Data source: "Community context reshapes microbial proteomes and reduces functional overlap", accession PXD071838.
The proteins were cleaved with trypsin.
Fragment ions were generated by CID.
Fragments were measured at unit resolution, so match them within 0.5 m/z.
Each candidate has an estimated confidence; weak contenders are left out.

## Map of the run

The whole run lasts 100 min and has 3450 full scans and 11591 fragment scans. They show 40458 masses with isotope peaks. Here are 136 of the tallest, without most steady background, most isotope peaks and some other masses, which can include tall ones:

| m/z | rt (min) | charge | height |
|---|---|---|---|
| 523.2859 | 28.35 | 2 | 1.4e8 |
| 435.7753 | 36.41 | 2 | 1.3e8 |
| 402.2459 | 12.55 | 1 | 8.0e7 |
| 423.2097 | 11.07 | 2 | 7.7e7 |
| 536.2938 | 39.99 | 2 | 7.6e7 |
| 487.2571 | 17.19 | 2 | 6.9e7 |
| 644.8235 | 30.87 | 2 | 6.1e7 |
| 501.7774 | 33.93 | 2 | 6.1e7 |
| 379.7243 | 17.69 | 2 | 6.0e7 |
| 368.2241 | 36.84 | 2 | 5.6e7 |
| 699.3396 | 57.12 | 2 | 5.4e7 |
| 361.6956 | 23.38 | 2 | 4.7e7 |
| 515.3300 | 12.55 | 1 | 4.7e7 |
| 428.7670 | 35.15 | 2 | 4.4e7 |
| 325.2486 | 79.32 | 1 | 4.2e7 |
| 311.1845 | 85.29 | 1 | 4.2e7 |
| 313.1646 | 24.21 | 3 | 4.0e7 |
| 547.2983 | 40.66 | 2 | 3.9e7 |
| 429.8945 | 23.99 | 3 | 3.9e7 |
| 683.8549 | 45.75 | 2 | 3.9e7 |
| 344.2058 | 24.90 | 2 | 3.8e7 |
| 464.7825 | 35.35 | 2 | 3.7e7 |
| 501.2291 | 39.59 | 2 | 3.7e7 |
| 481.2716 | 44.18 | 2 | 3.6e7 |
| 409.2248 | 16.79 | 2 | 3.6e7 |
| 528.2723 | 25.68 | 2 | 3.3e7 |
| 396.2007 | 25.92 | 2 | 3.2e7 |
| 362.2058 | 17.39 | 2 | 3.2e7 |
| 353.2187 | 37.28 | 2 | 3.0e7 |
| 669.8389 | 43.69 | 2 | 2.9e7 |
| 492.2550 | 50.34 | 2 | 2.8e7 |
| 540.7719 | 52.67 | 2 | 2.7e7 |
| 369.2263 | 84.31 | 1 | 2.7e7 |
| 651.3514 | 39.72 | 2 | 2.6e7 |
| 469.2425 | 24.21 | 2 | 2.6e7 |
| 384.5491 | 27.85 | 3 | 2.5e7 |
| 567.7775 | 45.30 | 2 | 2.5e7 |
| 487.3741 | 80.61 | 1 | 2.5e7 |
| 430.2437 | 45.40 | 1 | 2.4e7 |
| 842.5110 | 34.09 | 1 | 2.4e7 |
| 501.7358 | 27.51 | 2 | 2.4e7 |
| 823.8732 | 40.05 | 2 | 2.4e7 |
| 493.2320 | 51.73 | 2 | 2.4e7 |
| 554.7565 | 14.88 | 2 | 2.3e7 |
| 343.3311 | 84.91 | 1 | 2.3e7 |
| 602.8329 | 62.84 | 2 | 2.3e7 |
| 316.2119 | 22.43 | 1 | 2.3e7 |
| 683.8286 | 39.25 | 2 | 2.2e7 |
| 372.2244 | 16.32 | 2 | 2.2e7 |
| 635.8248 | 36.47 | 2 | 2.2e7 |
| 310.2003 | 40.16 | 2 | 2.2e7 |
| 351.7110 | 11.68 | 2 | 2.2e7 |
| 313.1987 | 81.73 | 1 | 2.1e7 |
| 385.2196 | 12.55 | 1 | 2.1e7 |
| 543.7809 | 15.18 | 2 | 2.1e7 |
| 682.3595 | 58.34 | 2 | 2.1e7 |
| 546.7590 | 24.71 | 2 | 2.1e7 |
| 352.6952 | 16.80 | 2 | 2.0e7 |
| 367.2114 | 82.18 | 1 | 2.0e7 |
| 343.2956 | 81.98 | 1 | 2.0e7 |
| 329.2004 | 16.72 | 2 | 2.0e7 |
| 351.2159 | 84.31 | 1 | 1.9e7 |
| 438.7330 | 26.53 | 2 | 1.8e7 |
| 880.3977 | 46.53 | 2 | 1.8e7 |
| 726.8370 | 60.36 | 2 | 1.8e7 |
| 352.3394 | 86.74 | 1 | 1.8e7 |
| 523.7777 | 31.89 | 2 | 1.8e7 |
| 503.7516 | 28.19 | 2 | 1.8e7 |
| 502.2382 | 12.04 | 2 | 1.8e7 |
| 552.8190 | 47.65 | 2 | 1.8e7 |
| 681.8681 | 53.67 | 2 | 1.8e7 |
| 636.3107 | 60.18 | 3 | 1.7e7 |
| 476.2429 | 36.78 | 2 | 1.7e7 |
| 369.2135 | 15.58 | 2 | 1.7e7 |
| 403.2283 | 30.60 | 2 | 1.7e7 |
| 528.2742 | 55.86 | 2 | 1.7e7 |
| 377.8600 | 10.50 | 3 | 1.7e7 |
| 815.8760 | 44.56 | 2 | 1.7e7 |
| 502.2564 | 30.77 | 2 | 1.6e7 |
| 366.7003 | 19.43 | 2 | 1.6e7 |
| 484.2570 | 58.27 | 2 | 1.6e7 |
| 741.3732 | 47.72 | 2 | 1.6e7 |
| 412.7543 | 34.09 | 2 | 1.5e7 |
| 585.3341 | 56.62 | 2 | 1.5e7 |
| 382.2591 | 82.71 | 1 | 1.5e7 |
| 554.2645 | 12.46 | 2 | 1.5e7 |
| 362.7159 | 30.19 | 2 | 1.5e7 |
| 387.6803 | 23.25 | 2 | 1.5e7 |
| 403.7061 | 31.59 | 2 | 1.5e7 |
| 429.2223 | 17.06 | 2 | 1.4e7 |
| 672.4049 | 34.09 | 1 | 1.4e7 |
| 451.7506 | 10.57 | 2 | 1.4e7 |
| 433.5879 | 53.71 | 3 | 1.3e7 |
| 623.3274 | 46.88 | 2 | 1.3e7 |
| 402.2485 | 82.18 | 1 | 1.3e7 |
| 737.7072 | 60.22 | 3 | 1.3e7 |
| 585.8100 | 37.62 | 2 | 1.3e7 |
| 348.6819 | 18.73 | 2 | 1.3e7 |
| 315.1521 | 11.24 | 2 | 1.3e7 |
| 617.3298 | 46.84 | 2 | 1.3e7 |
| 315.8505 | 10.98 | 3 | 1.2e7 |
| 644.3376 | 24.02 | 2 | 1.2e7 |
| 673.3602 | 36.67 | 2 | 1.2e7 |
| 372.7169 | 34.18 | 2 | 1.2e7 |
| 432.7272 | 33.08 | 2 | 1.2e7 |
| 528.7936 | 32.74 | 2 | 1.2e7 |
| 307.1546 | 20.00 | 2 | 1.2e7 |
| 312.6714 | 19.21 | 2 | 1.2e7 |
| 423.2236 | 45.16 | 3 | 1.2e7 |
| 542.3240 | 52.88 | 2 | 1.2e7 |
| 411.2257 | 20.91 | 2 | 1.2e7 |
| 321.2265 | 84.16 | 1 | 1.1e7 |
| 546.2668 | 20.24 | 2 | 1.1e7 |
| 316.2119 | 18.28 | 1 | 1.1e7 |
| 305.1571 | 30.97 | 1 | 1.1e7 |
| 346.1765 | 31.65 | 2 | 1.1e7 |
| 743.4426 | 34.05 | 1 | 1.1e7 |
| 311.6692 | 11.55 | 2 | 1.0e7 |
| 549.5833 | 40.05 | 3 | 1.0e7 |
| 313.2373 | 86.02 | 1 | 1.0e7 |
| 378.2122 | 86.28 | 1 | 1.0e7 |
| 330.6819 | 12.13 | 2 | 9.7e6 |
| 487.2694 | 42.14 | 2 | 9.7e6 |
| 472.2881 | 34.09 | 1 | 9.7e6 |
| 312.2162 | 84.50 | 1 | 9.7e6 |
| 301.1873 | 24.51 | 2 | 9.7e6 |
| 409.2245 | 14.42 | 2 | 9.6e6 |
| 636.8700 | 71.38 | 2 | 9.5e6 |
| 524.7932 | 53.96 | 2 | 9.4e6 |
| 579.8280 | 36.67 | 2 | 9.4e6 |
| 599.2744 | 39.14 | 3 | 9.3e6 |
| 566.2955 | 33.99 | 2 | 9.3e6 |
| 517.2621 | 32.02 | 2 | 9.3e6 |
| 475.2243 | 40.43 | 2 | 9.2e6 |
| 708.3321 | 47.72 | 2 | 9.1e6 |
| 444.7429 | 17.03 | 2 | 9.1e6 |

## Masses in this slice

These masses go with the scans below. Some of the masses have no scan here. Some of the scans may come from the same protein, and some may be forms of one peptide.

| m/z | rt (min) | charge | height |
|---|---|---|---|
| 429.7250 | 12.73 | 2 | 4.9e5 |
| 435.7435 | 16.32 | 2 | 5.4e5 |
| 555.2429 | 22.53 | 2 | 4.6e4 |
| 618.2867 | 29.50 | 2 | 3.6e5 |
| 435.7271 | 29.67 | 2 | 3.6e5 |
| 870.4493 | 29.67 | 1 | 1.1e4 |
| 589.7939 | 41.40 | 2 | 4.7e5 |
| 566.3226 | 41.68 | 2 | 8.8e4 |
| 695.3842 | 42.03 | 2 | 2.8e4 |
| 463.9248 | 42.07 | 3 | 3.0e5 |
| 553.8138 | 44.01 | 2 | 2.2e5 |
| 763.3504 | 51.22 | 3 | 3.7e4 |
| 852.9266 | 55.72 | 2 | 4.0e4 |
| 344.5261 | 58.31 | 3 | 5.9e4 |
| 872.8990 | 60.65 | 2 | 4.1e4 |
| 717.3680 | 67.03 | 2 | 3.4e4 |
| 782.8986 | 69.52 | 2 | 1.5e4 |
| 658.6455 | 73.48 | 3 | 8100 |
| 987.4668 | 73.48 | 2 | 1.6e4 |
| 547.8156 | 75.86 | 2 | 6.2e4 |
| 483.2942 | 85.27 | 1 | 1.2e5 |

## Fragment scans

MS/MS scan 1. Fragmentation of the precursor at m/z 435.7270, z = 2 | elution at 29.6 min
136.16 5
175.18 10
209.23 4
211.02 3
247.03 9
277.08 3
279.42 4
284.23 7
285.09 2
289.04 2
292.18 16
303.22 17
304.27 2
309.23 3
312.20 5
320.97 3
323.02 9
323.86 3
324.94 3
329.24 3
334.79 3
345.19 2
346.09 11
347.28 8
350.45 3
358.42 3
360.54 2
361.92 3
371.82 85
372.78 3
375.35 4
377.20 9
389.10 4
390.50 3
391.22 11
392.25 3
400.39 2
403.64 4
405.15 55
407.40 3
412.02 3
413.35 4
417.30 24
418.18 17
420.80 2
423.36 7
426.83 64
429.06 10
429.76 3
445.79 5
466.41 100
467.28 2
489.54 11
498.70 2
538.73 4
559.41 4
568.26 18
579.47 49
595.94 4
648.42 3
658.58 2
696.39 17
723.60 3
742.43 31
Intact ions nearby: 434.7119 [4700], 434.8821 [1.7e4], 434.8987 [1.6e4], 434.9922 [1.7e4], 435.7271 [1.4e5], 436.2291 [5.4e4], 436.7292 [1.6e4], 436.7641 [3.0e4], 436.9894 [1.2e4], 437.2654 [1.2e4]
Assignments: [(136.16, "imm. Y"), (175.18, "y1"), (292.18, "b3"), (303.22, "y2"), (371.82, "y5++"), (405.15, "b4"), (426.83, "precursor-H2O++"), (466.41, "y3"), (467.28, "y3 isotope"), (568.26, "b5"), (579.47, "y4"), (696.39, "b6"), (742.43, "y5")]
Best candidate: GAYLYQR, 0.90
Protein: Probable phosphoketolase (SAMN02745229_01966, A0A1M5Z387, Butyrivibrio fibrisolvens)

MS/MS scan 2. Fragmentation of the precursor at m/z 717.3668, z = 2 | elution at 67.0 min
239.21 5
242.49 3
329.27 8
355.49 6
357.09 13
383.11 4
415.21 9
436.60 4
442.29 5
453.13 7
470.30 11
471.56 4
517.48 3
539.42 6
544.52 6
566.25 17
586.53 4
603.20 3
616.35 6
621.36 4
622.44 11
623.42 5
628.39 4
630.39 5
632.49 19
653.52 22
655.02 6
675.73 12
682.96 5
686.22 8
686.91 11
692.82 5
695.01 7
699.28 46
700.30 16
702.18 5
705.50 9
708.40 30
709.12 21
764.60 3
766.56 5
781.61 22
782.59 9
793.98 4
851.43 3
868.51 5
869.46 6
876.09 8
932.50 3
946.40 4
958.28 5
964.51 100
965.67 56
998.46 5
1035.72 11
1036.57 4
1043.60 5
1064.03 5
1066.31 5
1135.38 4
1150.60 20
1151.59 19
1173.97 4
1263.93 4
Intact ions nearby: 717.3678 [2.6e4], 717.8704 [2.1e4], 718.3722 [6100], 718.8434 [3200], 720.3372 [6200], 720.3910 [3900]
Assignments: [(442.29, "a5"), (470.30, "b5"), (539.42, "a6"), (566.25, "y4"), (632.49, "y11++"), (653.52, "y5"), (708.40, "precursor-H2O++"), (766.56, "y6"), (781.61, "b8"), (782.59, "b8 isotope"), (868.51, "b9"), (946.40, "y8-H2O"), (964.51, "y8"), (965.67, "y8 isotope"), (1035.72, "y9"), (1036.57, "y9 isotope"), (1150.60, "y10")]
Best candidate: GIIDAPTLSFDER, 0.99
Protein: Glycosyltransferase family 36 (SAMN02745229_02956, A0A1M6AGG0, Butyrivibrio fibrisolvens)

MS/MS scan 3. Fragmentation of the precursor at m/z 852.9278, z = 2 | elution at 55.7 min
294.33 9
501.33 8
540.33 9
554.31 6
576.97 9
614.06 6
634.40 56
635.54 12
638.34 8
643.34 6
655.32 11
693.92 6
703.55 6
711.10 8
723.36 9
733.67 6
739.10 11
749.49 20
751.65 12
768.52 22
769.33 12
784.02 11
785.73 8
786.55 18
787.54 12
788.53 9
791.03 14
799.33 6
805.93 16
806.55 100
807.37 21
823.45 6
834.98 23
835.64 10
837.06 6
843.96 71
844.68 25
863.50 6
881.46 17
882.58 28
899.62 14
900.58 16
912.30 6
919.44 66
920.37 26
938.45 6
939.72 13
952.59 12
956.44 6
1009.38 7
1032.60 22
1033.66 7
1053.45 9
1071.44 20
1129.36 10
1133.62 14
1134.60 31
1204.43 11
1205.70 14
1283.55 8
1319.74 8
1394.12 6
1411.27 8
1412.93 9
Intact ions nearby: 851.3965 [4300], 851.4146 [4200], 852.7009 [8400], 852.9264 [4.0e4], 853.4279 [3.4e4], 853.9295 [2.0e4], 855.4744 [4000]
Assignments: [(294.33, "y2"), (501.33, "b5"), (554.31, "b6-H2O"), (634.40, "y6"), (635.54, "y6 isotope"), (655.32, "b7-H2O"), (739.10, "y15++"), (749.49, "y7"), (768.52, "b8-H2O"), (769.33, "b8-H2O isotope"), (786.55, "b8"), (806.55, "y8"), (807.37, "y8 isotope"), (843.96, "precursor-H2O++"), (881.46, "b9-H2O"), (882.58, "b9-NH3"), (899.62, "b9"), (919.44, "y9"), (920.37, "y9 isotope"), (938.45, "b10-H2O"), (956.44, "b10"), (1032.60, "y10"), (1033.66, "y10 isotope"), (1053.45, "b11-H2O"), (1071.44, "b11"), (1133.62, "y11")]
Best candidate: IDGTNATIIGDGPGEFK, 0.99
Protein: Glycosyltransferase family 36 (SAMN02745229_02956, A0A1M6AGG0, Butyrivibrio fibrisolvens)

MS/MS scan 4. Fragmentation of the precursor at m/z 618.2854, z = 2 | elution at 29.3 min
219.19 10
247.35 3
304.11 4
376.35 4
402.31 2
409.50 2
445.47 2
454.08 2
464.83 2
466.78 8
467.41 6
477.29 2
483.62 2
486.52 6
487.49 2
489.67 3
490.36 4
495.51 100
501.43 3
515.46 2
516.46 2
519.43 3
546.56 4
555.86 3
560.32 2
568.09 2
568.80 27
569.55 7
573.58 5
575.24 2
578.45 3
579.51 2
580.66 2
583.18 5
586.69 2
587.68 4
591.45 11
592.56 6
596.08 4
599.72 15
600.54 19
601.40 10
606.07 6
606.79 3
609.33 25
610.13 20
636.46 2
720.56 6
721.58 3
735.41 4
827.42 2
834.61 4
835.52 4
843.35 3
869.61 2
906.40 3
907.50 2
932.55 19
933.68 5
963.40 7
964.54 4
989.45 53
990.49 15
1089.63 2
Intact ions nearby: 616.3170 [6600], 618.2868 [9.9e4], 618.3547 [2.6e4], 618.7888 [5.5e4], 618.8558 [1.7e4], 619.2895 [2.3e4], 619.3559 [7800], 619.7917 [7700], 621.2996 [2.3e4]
Assignments: [(219.19, "a2"), (247.35, "b2"), (376.35, "y3"), (466.78, "y8++"), (490.36, "y4"), (495.51, "y9++"), (568.80, "y10++"), (591.45, "y5"), (592.56, "y5 isotope"), (609.33, "precursor-H2O++"), (720.56, "y6"), (721.58, "y6 isotope"), (843.35, "b8-NH3"), (932.55, "y8"), (933.68, "y8 isotope"), (989.45, "y9"), (990.49, "y9 isotope")]
Best candidate: VFGPDETNSNR, 0.99
Protein: Probable phosphoketolase (SAMN02745229_01966, A0A1M5Z387, Butyrivibrio fibrisolvens)

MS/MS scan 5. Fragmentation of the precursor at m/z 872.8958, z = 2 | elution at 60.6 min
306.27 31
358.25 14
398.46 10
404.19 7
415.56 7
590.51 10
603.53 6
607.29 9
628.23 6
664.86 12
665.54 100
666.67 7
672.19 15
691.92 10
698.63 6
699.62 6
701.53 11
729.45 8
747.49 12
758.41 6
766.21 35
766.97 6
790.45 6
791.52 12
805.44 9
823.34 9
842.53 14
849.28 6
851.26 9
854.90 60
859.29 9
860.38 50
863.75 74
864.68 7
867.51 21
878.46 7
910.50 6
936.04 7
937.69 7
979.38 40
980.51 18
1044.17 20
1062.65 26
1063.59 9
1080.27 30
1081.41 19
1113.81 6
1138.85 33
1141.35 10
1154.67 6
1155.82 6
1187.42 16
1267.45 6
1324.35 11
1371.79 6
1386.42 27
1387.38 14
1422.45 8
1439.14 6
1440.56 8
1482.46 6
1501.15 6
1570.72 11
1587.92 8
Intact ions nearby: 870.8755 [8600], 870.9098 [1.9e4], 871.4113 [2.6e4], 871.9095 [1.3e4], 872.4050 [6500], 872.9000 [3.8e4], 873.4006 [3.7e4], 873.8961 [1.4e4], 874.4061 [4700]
Assignments: [(306.27, "y2"), (404.19, "y3-NH3"), (607.29, "b5"), (665.54, "y5"), (666.67, "y5 isotope"), (766.21, "y6"), (849.28, "y7-H2O"), (860.38, "b8-H2O"), (863.75, "precursor-H2O++"), (867.51, "y7"), (878.46, "b8"), (979.38, "b9"), (1062.65, "b10-H2O"), (1063.59, "b10-H2O isotope"), (1080.27, "b10"), (1138.85, "y10"), (1267.45, "y11"), (1324.35, "b12"), (1422.45, "b13-NH3"), (1570.72, "b14")]
Best candidate: GYQEEGTITTPFDMR, 0.99
Protein: Probable phosphoketolase (SAMN02745229_01966, A0A1M5Z387, Butyrivibrio fibrisolvens)

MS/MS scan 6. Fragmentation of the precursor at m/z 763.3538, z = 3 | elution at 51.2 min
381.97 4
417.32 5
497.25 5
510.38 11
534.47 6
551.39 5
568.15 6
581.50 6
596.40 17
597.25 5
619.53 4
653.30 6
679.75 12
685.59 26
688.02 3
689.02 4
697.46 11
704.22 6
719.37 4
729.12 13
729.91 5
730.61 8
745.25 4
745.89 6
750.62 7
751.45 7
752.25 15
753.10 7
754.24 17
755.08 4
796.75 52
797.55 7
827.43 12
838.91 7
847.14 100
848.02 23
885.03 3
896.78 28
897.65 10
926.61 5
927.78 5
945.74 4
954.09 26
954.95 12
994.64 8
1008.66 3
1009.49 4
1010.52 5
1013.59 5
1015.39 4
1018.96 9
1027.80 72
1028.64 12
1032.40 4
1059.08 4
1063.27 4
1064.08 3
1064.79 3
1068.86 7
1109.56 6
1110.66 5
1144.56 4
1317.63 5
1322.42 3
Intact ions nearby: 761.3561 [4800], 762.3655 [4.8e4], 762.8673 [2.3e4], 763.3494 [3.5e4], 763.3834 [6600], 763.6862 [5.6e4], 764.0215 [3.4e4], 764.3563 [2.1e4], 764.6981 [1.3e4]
Assignments: [(497.25, "b4"), (596.40, "b5"), (597.25, "b5 isotope"), (619.53, "y11++"), (685.59, "y19+++"), (697.46, "b6"), (796.75, "y15++"), (847.14, "y16++"), (896.78, "y17++"), (954.09, "y18++"), (994.64, "y9"), (1027.80, "y19++"), (1109.56, "y10"), (1110.66, "y10 isotope")]
Best candidate: YAFDVTAPGEKDGQDM[Oxidation]TELGK, 0.99
Protein: Probable phosphoketolase (SAMN02745229_01966, A0A1M5Z387, Butyrivibrio fibrisolvens)

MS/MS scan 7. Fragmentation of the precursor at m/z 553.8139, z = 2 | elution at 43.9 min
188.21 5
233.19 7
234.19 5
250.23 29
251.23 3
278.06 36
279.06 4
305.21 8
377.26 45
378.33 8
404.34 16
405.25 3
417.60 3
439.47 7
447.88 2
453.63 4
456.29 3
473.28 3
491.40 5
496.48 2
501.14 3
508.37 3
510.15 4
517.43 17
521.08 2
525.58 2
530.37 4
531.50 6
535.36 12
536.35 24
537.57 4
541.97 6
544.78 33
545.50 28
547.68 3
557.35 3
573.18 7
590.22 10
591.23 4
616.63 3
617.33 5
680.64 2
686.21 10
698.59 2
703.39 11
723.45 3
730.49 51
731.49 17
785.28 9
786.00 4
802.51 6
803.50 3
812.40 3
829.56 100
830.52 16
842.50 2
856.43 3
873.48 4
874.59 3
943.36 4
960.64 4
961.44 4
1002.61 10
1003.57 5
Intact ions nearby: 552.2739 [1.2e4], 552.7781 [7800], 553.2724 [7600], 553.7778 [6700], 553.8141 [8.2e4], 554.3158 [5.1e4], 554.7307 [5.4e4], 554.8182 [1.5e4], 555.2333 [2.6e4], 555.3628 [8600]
Assignments: [(234.19, "y2"), (250.23, "a2 or y5-H2O++"), (278.06, "b2"), (305.21, "y3"), (377.26, "b3"), (378.33, "b3 isotope"), (404.34, "y4"), (405.25, "y4 isotope"), (473.28, "b4-H2O"), (491.40, "b4"), (517.43, "y5"), (544.78, "precursor-H2O++"), (590.22, "b5"), (591.23, "b5 isotope"), (703.39, "b6"), (730.49, "y7"), (731.49, "y7 isotope"), (802.51, "b7"), (803.50, "b7 isotope"), (829.56, "y8"), (830.52, "y8 isotope"), (856.43, "b8-NH3"), (873.48, "b8"), (960.64, "b9")]
Best candidate: NYVNVIVASK, 0.99
Protein: Probable phosphoketolase (SAMN02745229_01966, A0A1M5Z387, Butyrivibrio fibrisolvens)

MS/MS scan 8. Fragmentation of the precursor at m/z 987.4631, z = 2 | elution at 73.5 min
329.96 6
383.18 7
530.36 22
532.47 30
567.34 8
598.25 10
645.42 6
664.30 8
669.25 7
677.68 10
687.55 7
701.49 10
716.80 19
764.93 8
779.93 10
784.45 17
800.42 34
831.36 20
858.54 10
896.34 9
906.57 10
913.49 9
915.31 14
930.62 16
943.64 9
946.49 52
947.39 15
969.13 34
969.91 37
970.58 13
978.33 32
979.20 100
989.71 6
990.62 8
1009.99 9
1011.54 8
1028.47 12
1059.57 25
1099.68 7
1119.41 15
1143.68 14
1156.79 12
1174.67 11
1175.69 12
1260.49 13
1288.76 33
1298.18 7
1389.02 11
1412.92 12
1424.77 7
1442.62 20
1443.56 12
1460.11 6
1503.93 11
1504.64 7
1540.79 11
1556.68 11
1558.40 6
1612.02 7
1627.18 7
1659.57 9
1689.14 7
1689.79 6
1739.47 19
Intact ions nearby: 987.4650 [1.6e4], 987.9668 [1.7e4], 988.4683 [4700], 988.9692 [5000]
Assignments: [(383.18, "b3-NH3"), (530.36, "y10++"), (532.47, "y5"), (645.42, "y6"), (669.25, "b6-H2O"), (687.55, "b6"), (800.42, "b7"), (831.36, "y8"), (915.31, "b8"), (946.49, "y9"), (947.39, "y9 isotope"), (978.33, "precursor-H2O++"), (1011.54, "b9-NH3"), (1028.47, "b9"), (1059.57, "y10"), (1143.68, "b10"), (1174.67, "y11"), (1424.77, "b13-H2O"), (1442.62, "b13"), (1443.56, "b13 isotope"), (1503.93, "y14"), (1556.68, "b14")]
Best candidate: VWNADTLDIDDALNADGR, 0.99
Protein: Probable phosphoketolase (SAMN02745229_01966, A0A1M5Z387, Butyrivibrio fibrisolvens)

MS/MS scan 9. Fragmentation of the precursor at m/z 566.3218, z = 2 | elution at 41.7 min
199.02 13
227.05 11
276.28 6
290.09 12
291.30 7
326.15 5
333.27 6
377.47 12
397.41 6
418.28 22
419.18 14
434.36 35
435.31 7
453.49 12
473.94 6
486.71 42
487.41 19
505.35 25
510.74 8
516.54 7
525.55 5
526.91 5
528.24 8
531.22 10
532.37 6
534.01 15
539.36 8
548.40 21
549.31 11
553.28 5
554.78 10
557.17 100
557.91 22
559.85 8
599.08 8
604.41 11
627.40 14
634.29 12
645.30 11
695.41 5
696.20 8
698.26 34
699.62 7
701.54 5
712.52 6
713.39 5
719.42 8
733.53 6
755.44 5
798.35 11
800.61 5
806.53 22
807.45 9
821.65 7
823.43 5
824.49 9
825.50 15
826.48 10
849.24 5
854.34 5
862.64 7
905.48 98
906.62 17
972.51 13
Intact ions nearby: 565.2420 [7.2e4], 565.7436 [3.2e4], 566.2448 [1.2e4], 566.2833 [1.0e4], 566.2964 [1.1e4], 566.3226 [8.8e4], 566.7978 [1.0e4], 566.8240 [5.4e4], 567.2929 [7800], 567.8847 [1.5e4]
Assignments: [(227.05, "b2"), (276.28, "y2"), (326.15, "b3"), (377.47, "y3"), (434.36, "y4"), (435.31, "y4 isotope"), (453.49, "y9++"), (487.41, "y5-H2O"), (505.35, "y5"), (528.24, "b5"), (557.17, "precursor-H2O++"), (604.41, "y6"), (627.40, "b6"), (698.26, "b7"), (701.54, "y7-H2O"), (719.42, "y7"), (755.44, "b8"), (806.53, "y8"), (807.45, "y8 isotope"), (905.48, "y9"), (906.62, "y9 isotope")]
Best candidate: LIVSDVAGTTR, 0.99
Protein: GTPase Der (der, A0A1M5TDK7, Butyrivibrio fibrisolvens)

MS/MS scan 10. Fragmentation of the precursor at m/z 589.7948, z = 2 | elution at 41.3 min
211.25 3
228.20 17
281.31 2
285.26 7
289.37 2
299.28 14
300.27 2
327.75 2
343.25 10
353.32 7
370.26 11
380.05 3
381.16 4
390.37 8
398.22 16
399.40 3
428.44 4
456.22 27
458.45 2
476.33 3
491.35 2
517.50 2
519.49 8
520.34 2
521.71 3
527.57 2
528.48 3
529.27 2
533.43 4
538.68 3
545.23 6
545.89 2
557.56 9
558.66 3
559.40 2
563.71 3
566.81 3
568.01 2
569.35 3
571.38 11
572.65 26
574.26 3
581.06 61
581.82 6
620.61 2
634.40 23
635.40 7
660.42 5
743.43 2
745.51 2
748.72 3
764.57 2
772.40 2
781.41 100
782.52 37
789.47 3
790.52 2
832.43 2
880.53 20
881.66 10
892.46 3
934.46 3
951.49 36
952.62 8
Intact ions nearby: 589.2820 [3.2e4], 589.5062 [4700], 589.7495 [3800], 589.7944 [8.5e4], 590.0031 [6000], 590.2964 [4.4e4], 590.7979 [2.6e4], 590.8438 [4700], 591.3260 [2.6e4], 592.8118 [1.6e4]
Assignments: [(211.25, "b2-NH3"), (228.20, "b2"), (281.31, "b3-H2O"), (289.37, "y2"), (299.28, "b3"), (370.26, "a4"), (390.37, "y3"), (398.22, "b4"), (399.40, "b4 isotope"), (476.33, "y8++"), (519.49, "y4"), (520.34, "y4 isotope"), (533.43, "y9++"), (581.06, "precursor-H2O++"), (634.40, "y5"), (635.40, "y5 isotope"), (660.42, "b6"), (772.40, "b7-NH3"), (781.41, "y6"), (782.52, "y6 isotope"), (789.47, "b7"), (790.52, "b7 isotope"), (880.53, "y7"), (881.66, "y7 isotope"), (934.46, "y8-NH3"), (951.49, "y8"), (952.62, "y8 isotope")]
Best candidate: LNAVFDETNR, 0.99
Protein: Probable phosphoketolase (SAMN02745229_01966, A0A1M5Z387, Butyrivibrio fibrisolvens)

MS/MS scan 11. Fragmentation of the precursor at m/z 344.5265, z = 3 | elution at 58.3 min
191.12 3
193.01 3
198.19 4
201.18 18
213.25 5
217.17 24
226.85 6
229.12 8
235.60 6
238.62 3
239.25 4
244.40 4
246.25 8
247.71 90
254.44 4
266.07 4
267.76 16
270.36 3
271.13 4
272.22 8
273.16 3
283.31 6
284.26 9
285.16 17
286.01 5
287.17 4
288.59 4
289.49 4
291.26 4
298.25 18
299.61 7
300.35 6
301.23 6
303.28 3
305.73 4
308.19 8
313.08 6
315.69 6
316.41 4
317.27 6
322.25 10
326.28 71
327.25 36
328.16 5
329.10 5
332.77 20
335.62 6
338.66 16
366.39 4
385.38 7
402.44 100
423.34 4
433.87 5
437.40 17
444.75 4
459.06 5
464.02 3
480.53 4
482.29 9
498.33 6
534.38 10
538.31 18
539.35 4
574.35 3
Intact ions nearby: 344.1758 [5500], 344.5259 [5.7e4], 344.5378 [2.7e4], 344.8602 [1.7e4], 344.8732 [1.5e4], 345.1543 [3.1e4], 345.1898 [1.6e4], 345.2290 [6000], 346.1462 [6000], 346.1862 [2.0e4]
Assignments: [(201.18, "a2"), (229.12, "b2"), (267.76, "y4++"), (298.25, "b5++"), (322.25, "y2"), (338.66, "precursor-H2O+++"), (385.38, "b3"), (402.44, "y6++"), (437.40, "y3"), (498.33, "b4"), (534.38, "y4")]
Best candidate: DLRLPDFR, 0.95
Protein: Probable phosphoketolase (SAMN02745229_01966, A0A1M5Z387, Butyrivibrio fibrisolvens)

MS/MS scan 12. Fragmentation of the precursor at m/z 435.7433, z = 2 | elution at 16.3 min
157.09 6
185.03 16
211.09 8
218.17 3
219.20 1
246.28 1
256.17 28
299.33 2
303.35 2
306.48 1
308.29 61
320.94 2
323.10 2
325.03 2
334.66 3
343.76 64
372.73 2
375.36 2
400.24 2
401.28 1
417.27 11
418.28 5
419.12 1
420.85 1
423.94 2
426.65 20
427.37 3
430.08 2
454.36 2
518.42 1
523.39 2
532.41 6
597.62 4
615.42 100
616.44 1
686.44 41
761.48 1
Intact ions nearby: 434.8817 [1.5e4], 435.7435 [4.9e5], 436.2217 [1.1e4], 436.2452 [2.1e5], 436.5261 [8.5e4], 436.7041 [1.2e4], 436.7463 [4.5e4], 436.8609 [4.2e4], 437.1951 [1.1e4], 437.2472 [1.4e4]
Assignments: [(185.03, "b2"), (256.17, "b3"), (308.29, "y6++"), (343.76, "y7++"), (417.27, "y4"), (426.65, "precursor-H2O++"), (615.42, "y6"), (616.44, "y6 isotope"), (686.44, "y7")]
Best candidate: ALAPTGNAR, 0.99
Protein: Probable phosphoketolase (SAMN02745229_01966, A0A1M5Z387, Butyrivibrio fibrisolvens)

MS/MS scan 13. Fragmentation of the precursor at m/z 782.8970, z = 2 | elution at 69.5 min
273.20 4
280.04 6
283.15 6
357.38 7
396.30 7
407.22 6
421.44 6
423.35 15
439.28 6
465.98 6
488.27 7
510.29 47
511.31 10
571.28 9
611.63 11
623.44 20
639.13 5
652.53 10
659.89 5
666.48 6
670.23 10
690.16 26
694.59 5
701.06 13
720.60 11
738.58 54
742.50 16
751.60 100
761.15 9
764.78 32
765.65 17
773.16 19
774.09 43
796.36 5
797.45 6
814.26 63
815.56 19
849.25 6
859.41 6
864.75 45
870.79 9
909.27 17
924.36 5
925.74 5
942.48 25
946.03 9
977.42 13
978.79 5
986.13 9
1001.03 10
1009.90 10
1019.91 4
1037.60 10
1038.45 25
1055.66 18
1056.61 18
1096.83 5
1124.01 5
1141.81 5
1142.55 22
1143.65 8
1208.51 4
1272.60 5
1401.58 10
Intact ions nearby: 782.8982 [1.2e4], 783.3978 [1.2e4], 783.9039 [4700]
Assignments: [(423.35, "y3"), (510.29, "y4"), (511.31, "y4 isotope"), (571.28, "b6-NH3"), (623.44, "y5"), (690.16, "y13++"), (694.59, "y6"), (751.60, "y7"), (774.09, "precursor-H2O++"), (796.36, "b8-H2O"), (797.45, "b8-NH3"), (814.26, "b8"), (864.75, "y8"), (924.36, "b10-H2O"), (942.48, "b10"), (977.42, "y9"), (1037.60, "b11-H2O"), (1038.45, "b11-NH3"), (1055.66, "b11"), (1142.55, "b12"), (1143.65, "b12 isotope"), (1272.60, "b13-NH3"), (1401.58, "b14-NH3")]
Best candidate: DASGQEIIGAISFEK, 0.99
Protein: Glycosyltransferase family 36 (SAMN02745229_02956, A0A1M6AGG0, Butyrivibrio fibrisolvens)

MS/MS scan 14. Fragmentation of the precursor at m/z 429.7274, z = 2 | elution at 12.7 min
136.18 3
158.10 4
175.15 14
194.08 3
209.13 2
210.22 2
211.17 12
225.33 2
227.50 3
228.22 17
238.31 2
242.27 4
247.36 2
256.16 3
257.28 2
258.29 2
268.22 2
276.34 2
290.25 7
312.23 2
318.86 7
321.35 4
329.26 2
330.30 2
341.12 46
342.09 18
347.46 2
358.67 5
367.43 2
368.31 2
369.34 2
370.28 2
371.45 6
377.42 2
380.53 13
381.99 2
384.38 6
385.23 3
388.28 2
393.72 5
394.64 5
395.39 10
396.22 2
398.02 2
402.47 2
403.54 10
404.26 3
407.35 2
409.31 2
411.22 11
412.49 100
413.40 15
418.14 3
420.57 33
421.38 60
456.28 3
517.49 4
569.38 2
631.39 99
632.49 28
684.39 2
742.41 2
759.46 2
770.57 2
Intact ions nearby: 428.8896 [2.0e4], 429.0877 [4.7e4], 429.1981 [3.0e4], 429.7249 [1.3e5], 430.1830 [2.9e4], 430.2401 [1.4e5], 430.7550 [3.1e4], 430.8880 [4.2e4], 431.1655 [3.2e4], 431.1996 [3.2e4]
Assignments: [(158.10, "y1-NH3"), (175.15, "y1"), (211.17, "b2-NH3"), (228.22, "b2"), (290.25, "y2"), (380.53, "y6++"), (420.57, "precursor-H2O++"), (456.28, "b4"), (517.49, "y4"), (569.38, "b5"), (631.39, "y5"), (632.49, "y5 isotope"), (684.39, "b6"), (742.41, "y6-NH3"), (759.46, "y6")]
Best candidate: VQNNIDR, 0.85
Protein: Probable phosphoketolase (SAMN02745229_01966, A0A1M5Z387, Butyrivibrio fibrisolvens)

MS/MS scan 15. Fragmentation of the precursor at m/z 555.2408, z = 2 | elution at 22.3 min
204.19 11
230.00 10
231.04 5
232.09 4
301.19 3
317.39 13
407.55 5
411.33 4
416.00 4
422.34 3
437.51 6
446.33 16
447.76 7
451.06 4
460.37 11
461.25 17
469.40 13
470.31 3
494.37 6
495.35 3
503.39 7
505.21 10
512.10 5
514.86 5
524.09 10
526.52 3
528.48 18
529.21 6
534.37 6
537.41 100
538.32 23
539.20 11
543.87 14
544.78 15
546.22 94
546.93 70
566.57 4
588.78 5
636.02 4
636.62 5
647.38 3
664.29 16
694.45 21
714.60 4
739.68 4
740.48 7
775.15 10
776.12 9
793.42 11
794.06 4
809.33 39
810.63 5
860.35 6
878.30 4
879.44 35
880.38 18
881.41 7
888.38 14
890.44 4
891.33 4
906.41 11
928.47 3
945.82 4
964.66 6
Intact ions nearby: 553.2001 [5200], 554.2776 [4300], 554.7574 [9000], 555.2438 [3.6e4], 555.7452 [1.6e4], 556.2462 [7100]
Assignments: [(204.19, "y2"), (301.19, "b3"), (317.39, "y3"), (446.33, "y4"), (460.37, "y8-H2O++"), (469.40, "y8++"), (546.22, "precursor-H2O++"), (664.29, "b6"), (694.45, "y6"), (793.42, "b7"), (809.33, "y7"), (888.38, "b8-H2O"), (906.41, "b8")]
Best candidate: DGQDM[Oxidation]TELGK, 0.99
Protein: Probable phosphoketolase (SAMN02745229_01966, A0A1M5Z387, Butyrivibrio fibrisolvens)

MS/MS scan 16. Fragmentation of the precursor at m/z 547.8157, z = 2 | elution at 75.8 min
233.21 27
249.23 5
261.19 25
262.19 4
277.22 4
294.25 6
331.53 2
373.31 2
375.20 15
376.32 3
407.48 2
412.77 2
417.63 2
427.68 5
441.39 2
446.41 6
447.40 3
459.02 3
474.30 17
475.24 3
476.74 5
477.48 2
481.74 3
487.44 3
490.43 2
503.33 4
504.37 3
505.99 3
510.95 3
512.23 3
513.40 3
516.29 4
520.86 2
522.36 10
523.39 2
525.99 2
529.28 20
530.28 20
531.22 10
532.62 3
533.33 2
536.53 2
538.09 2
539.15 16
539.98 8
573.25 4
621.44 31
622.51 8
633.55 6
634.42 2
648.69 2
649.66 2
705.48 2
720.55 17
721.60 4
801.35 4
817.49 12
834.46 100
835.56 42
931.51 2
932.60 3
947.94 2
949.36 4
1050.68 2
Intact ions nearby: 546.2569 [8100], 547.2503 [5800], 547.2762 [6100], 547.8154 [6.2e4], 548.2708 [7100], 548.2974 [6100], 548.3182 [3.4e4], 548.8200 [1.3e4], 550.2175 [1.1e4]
Assignments: [(233.21, "a2"), (261.19, "b2"), (277.22, "y2-NH3"), (294.25, "y2"), (375.20, "b3"), (376.32, "b3 isotope"), (474.30, "b4"), (475.24, "b4 isotope"), (522.36, "y4"), (523.39, "y4 isotope"), (539.15, "precursor-H2O++"), (621.44, "y5"), (622.51, "y5 isotope"), (720.55, "y6"), (721.60, "y6 isotope"), (817.49, "y7-NH3"), (834.46, "y7"), (835.56, "y7 isotope"), (931.51, "b8-NH3")]
Best candidate: FINVVDLFK, 0.99
Protein: Probable phosphoketolase (SAMN02745229_01966, A0A1M5Z387, Butyrivibrio fibrisolvens)

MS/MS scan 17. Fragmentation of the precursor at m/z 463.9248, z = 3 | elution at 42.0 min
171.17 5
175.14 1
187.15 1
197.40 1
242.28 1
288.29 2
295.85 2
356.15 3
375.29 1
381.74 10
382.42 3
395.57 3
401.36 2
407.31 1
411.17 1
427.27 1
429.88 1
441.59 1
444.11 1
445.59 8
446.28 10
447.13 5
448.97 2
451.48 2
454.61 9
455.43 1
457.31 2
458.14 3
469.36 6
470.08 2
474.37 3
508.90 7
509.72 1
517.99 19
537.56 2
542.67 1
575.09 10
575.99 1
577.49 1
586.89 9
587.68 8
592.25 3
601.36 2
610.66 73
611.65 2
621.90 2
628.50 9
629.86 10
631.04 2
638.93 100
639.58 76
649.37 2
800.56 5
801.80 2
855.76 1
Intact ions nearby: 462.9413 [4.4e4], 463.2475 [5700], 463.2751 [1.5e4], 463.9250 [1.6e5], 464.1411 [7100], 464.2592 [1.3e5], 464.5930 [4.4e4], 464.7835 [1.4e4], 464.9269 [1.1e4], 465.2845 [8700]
Assignments: [(171.17, "b2"), (288.29, "y2"), (356.15, "b4"), (381.74, "b8++"), (458.14, "precursor-H2O+++"), (469.36, "y9++"), (517.99, "y10++"), (575.09, "y11++"), (610.66, "y12++"), (628.50, "y6"), (638.93, "y13++"), (800.56, "y8")]
Best candidate: IGANPHGN[Deamidated]GGLLLR, 0.95
Protein: Probable phosphoketolase (SAMN02745229_01966, A0A1M5Z387, Butyrivibrio fibrisolvens)

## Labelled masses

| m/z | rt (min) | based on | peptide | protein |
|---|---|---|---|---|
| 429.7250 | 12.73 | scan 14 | VQNNIDR | Probable phosphoketolase (A0A1M5Z387) |
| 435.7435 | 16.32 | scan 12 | ALAPTGNAR | Probable phosphoketolase (A0A1M5Z387) |
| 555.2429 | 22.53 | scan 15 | DGQDM[Oxidation]TELGK | Probable phosphoketolase (A0A1M5Z387) |
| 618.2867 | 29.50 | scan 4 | VFGPDETNSNR | Probable phosphoketolase (A0A1M5Z387) |
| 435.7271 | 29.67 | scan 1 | GAYLYQR | Probable phosphoketolase (A0A1M5Z387) |
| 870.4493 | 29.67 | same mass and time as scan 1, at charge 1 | GAYLYQR | Probable phosphoketolase (A0A1M5Z387) |
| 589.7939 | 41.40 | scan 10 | LNAVFDETNR | Probable phosphoketolase (A0A1M5Z387) |
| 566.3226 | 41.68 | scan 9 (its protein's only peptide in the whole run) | LIVSDVAGTTR | der (rests on one peptide) |
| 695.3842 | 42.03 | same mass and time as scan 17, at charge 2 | IGANPHGN[Deamidated]GGLLLR | Probable phosphoketolase (A0A1M5Z387) |
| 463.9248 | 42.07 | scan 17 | IGANPHGN[Deamidated]GGLLLR | Probable phosphoketolase (A0A1M5Z387) |
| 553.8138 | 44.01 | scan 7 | NYVNVIVASK | Probable phosphoketolase (A0A1M5Z387) |
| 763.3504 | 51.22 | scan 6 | YAFDVTAPGEKDGQDM[Oxidation]TELGK | Probable phosphoketolase (A0A1M5Z387) |
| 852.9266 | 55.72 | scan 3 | IDGTNATIIGDGPGEFK | Glycosyltransferase family 36 (A0A1M6AGG0) |
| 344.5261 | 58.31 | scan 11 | DLRLPDFR | Probable phosphoketolase (A0A1M5Z387) |
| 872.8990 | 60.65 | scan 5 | GYQEEGTITTPFDMR | Probable phosphoketolase (A0A1M5Z387) |
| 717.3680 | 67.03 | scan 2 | GIIDAPTLSFDER | Glycosyltransferase family 36 (A0A1M6AGG0) |
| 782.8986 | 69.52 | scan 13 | DASGQEIIGAISFEK | Glycosyltransferase family 36 (A0A1M6AGG0) |
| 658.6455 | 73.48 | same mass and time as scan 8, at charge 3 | VWNADTLDIDDALNADGR | Probable phosphoketolase (A0A1M5Z387) |
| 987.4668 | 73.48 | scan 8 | VWNADTLDIDDALNADGR | Probable phosphoketolase (A0A1M5Z387) |
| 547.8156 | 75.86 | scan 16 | FINVVDLFK | Probable phosphoketolase (A0A1M5Z387) |
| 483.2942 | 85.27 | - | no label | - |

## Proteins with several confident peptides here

- Scans 1, 4, 5, 6, 7, 8, 10, 11, 12, 14, 15, 16 and 17: 13 peptides of Probable phosphoketolase (SAMN02745229_01966, A0A1M5Z387, Butyrivibrio fibrisolvens). These scans cover residues 355-385, 387-407, 424-462, 583-592, 659-667, 721-742 and 760-766 of its 795 residues.
- Scans 2, 3 and 13: 3 peptides of Glycosyltransferase family 36 (SAMN02745229_02956, A0A1M6AGG0, Butyrivibrio fibrisolvens). These scans cover residues 188-200, 293-307 and 435-451 of its 952 residues.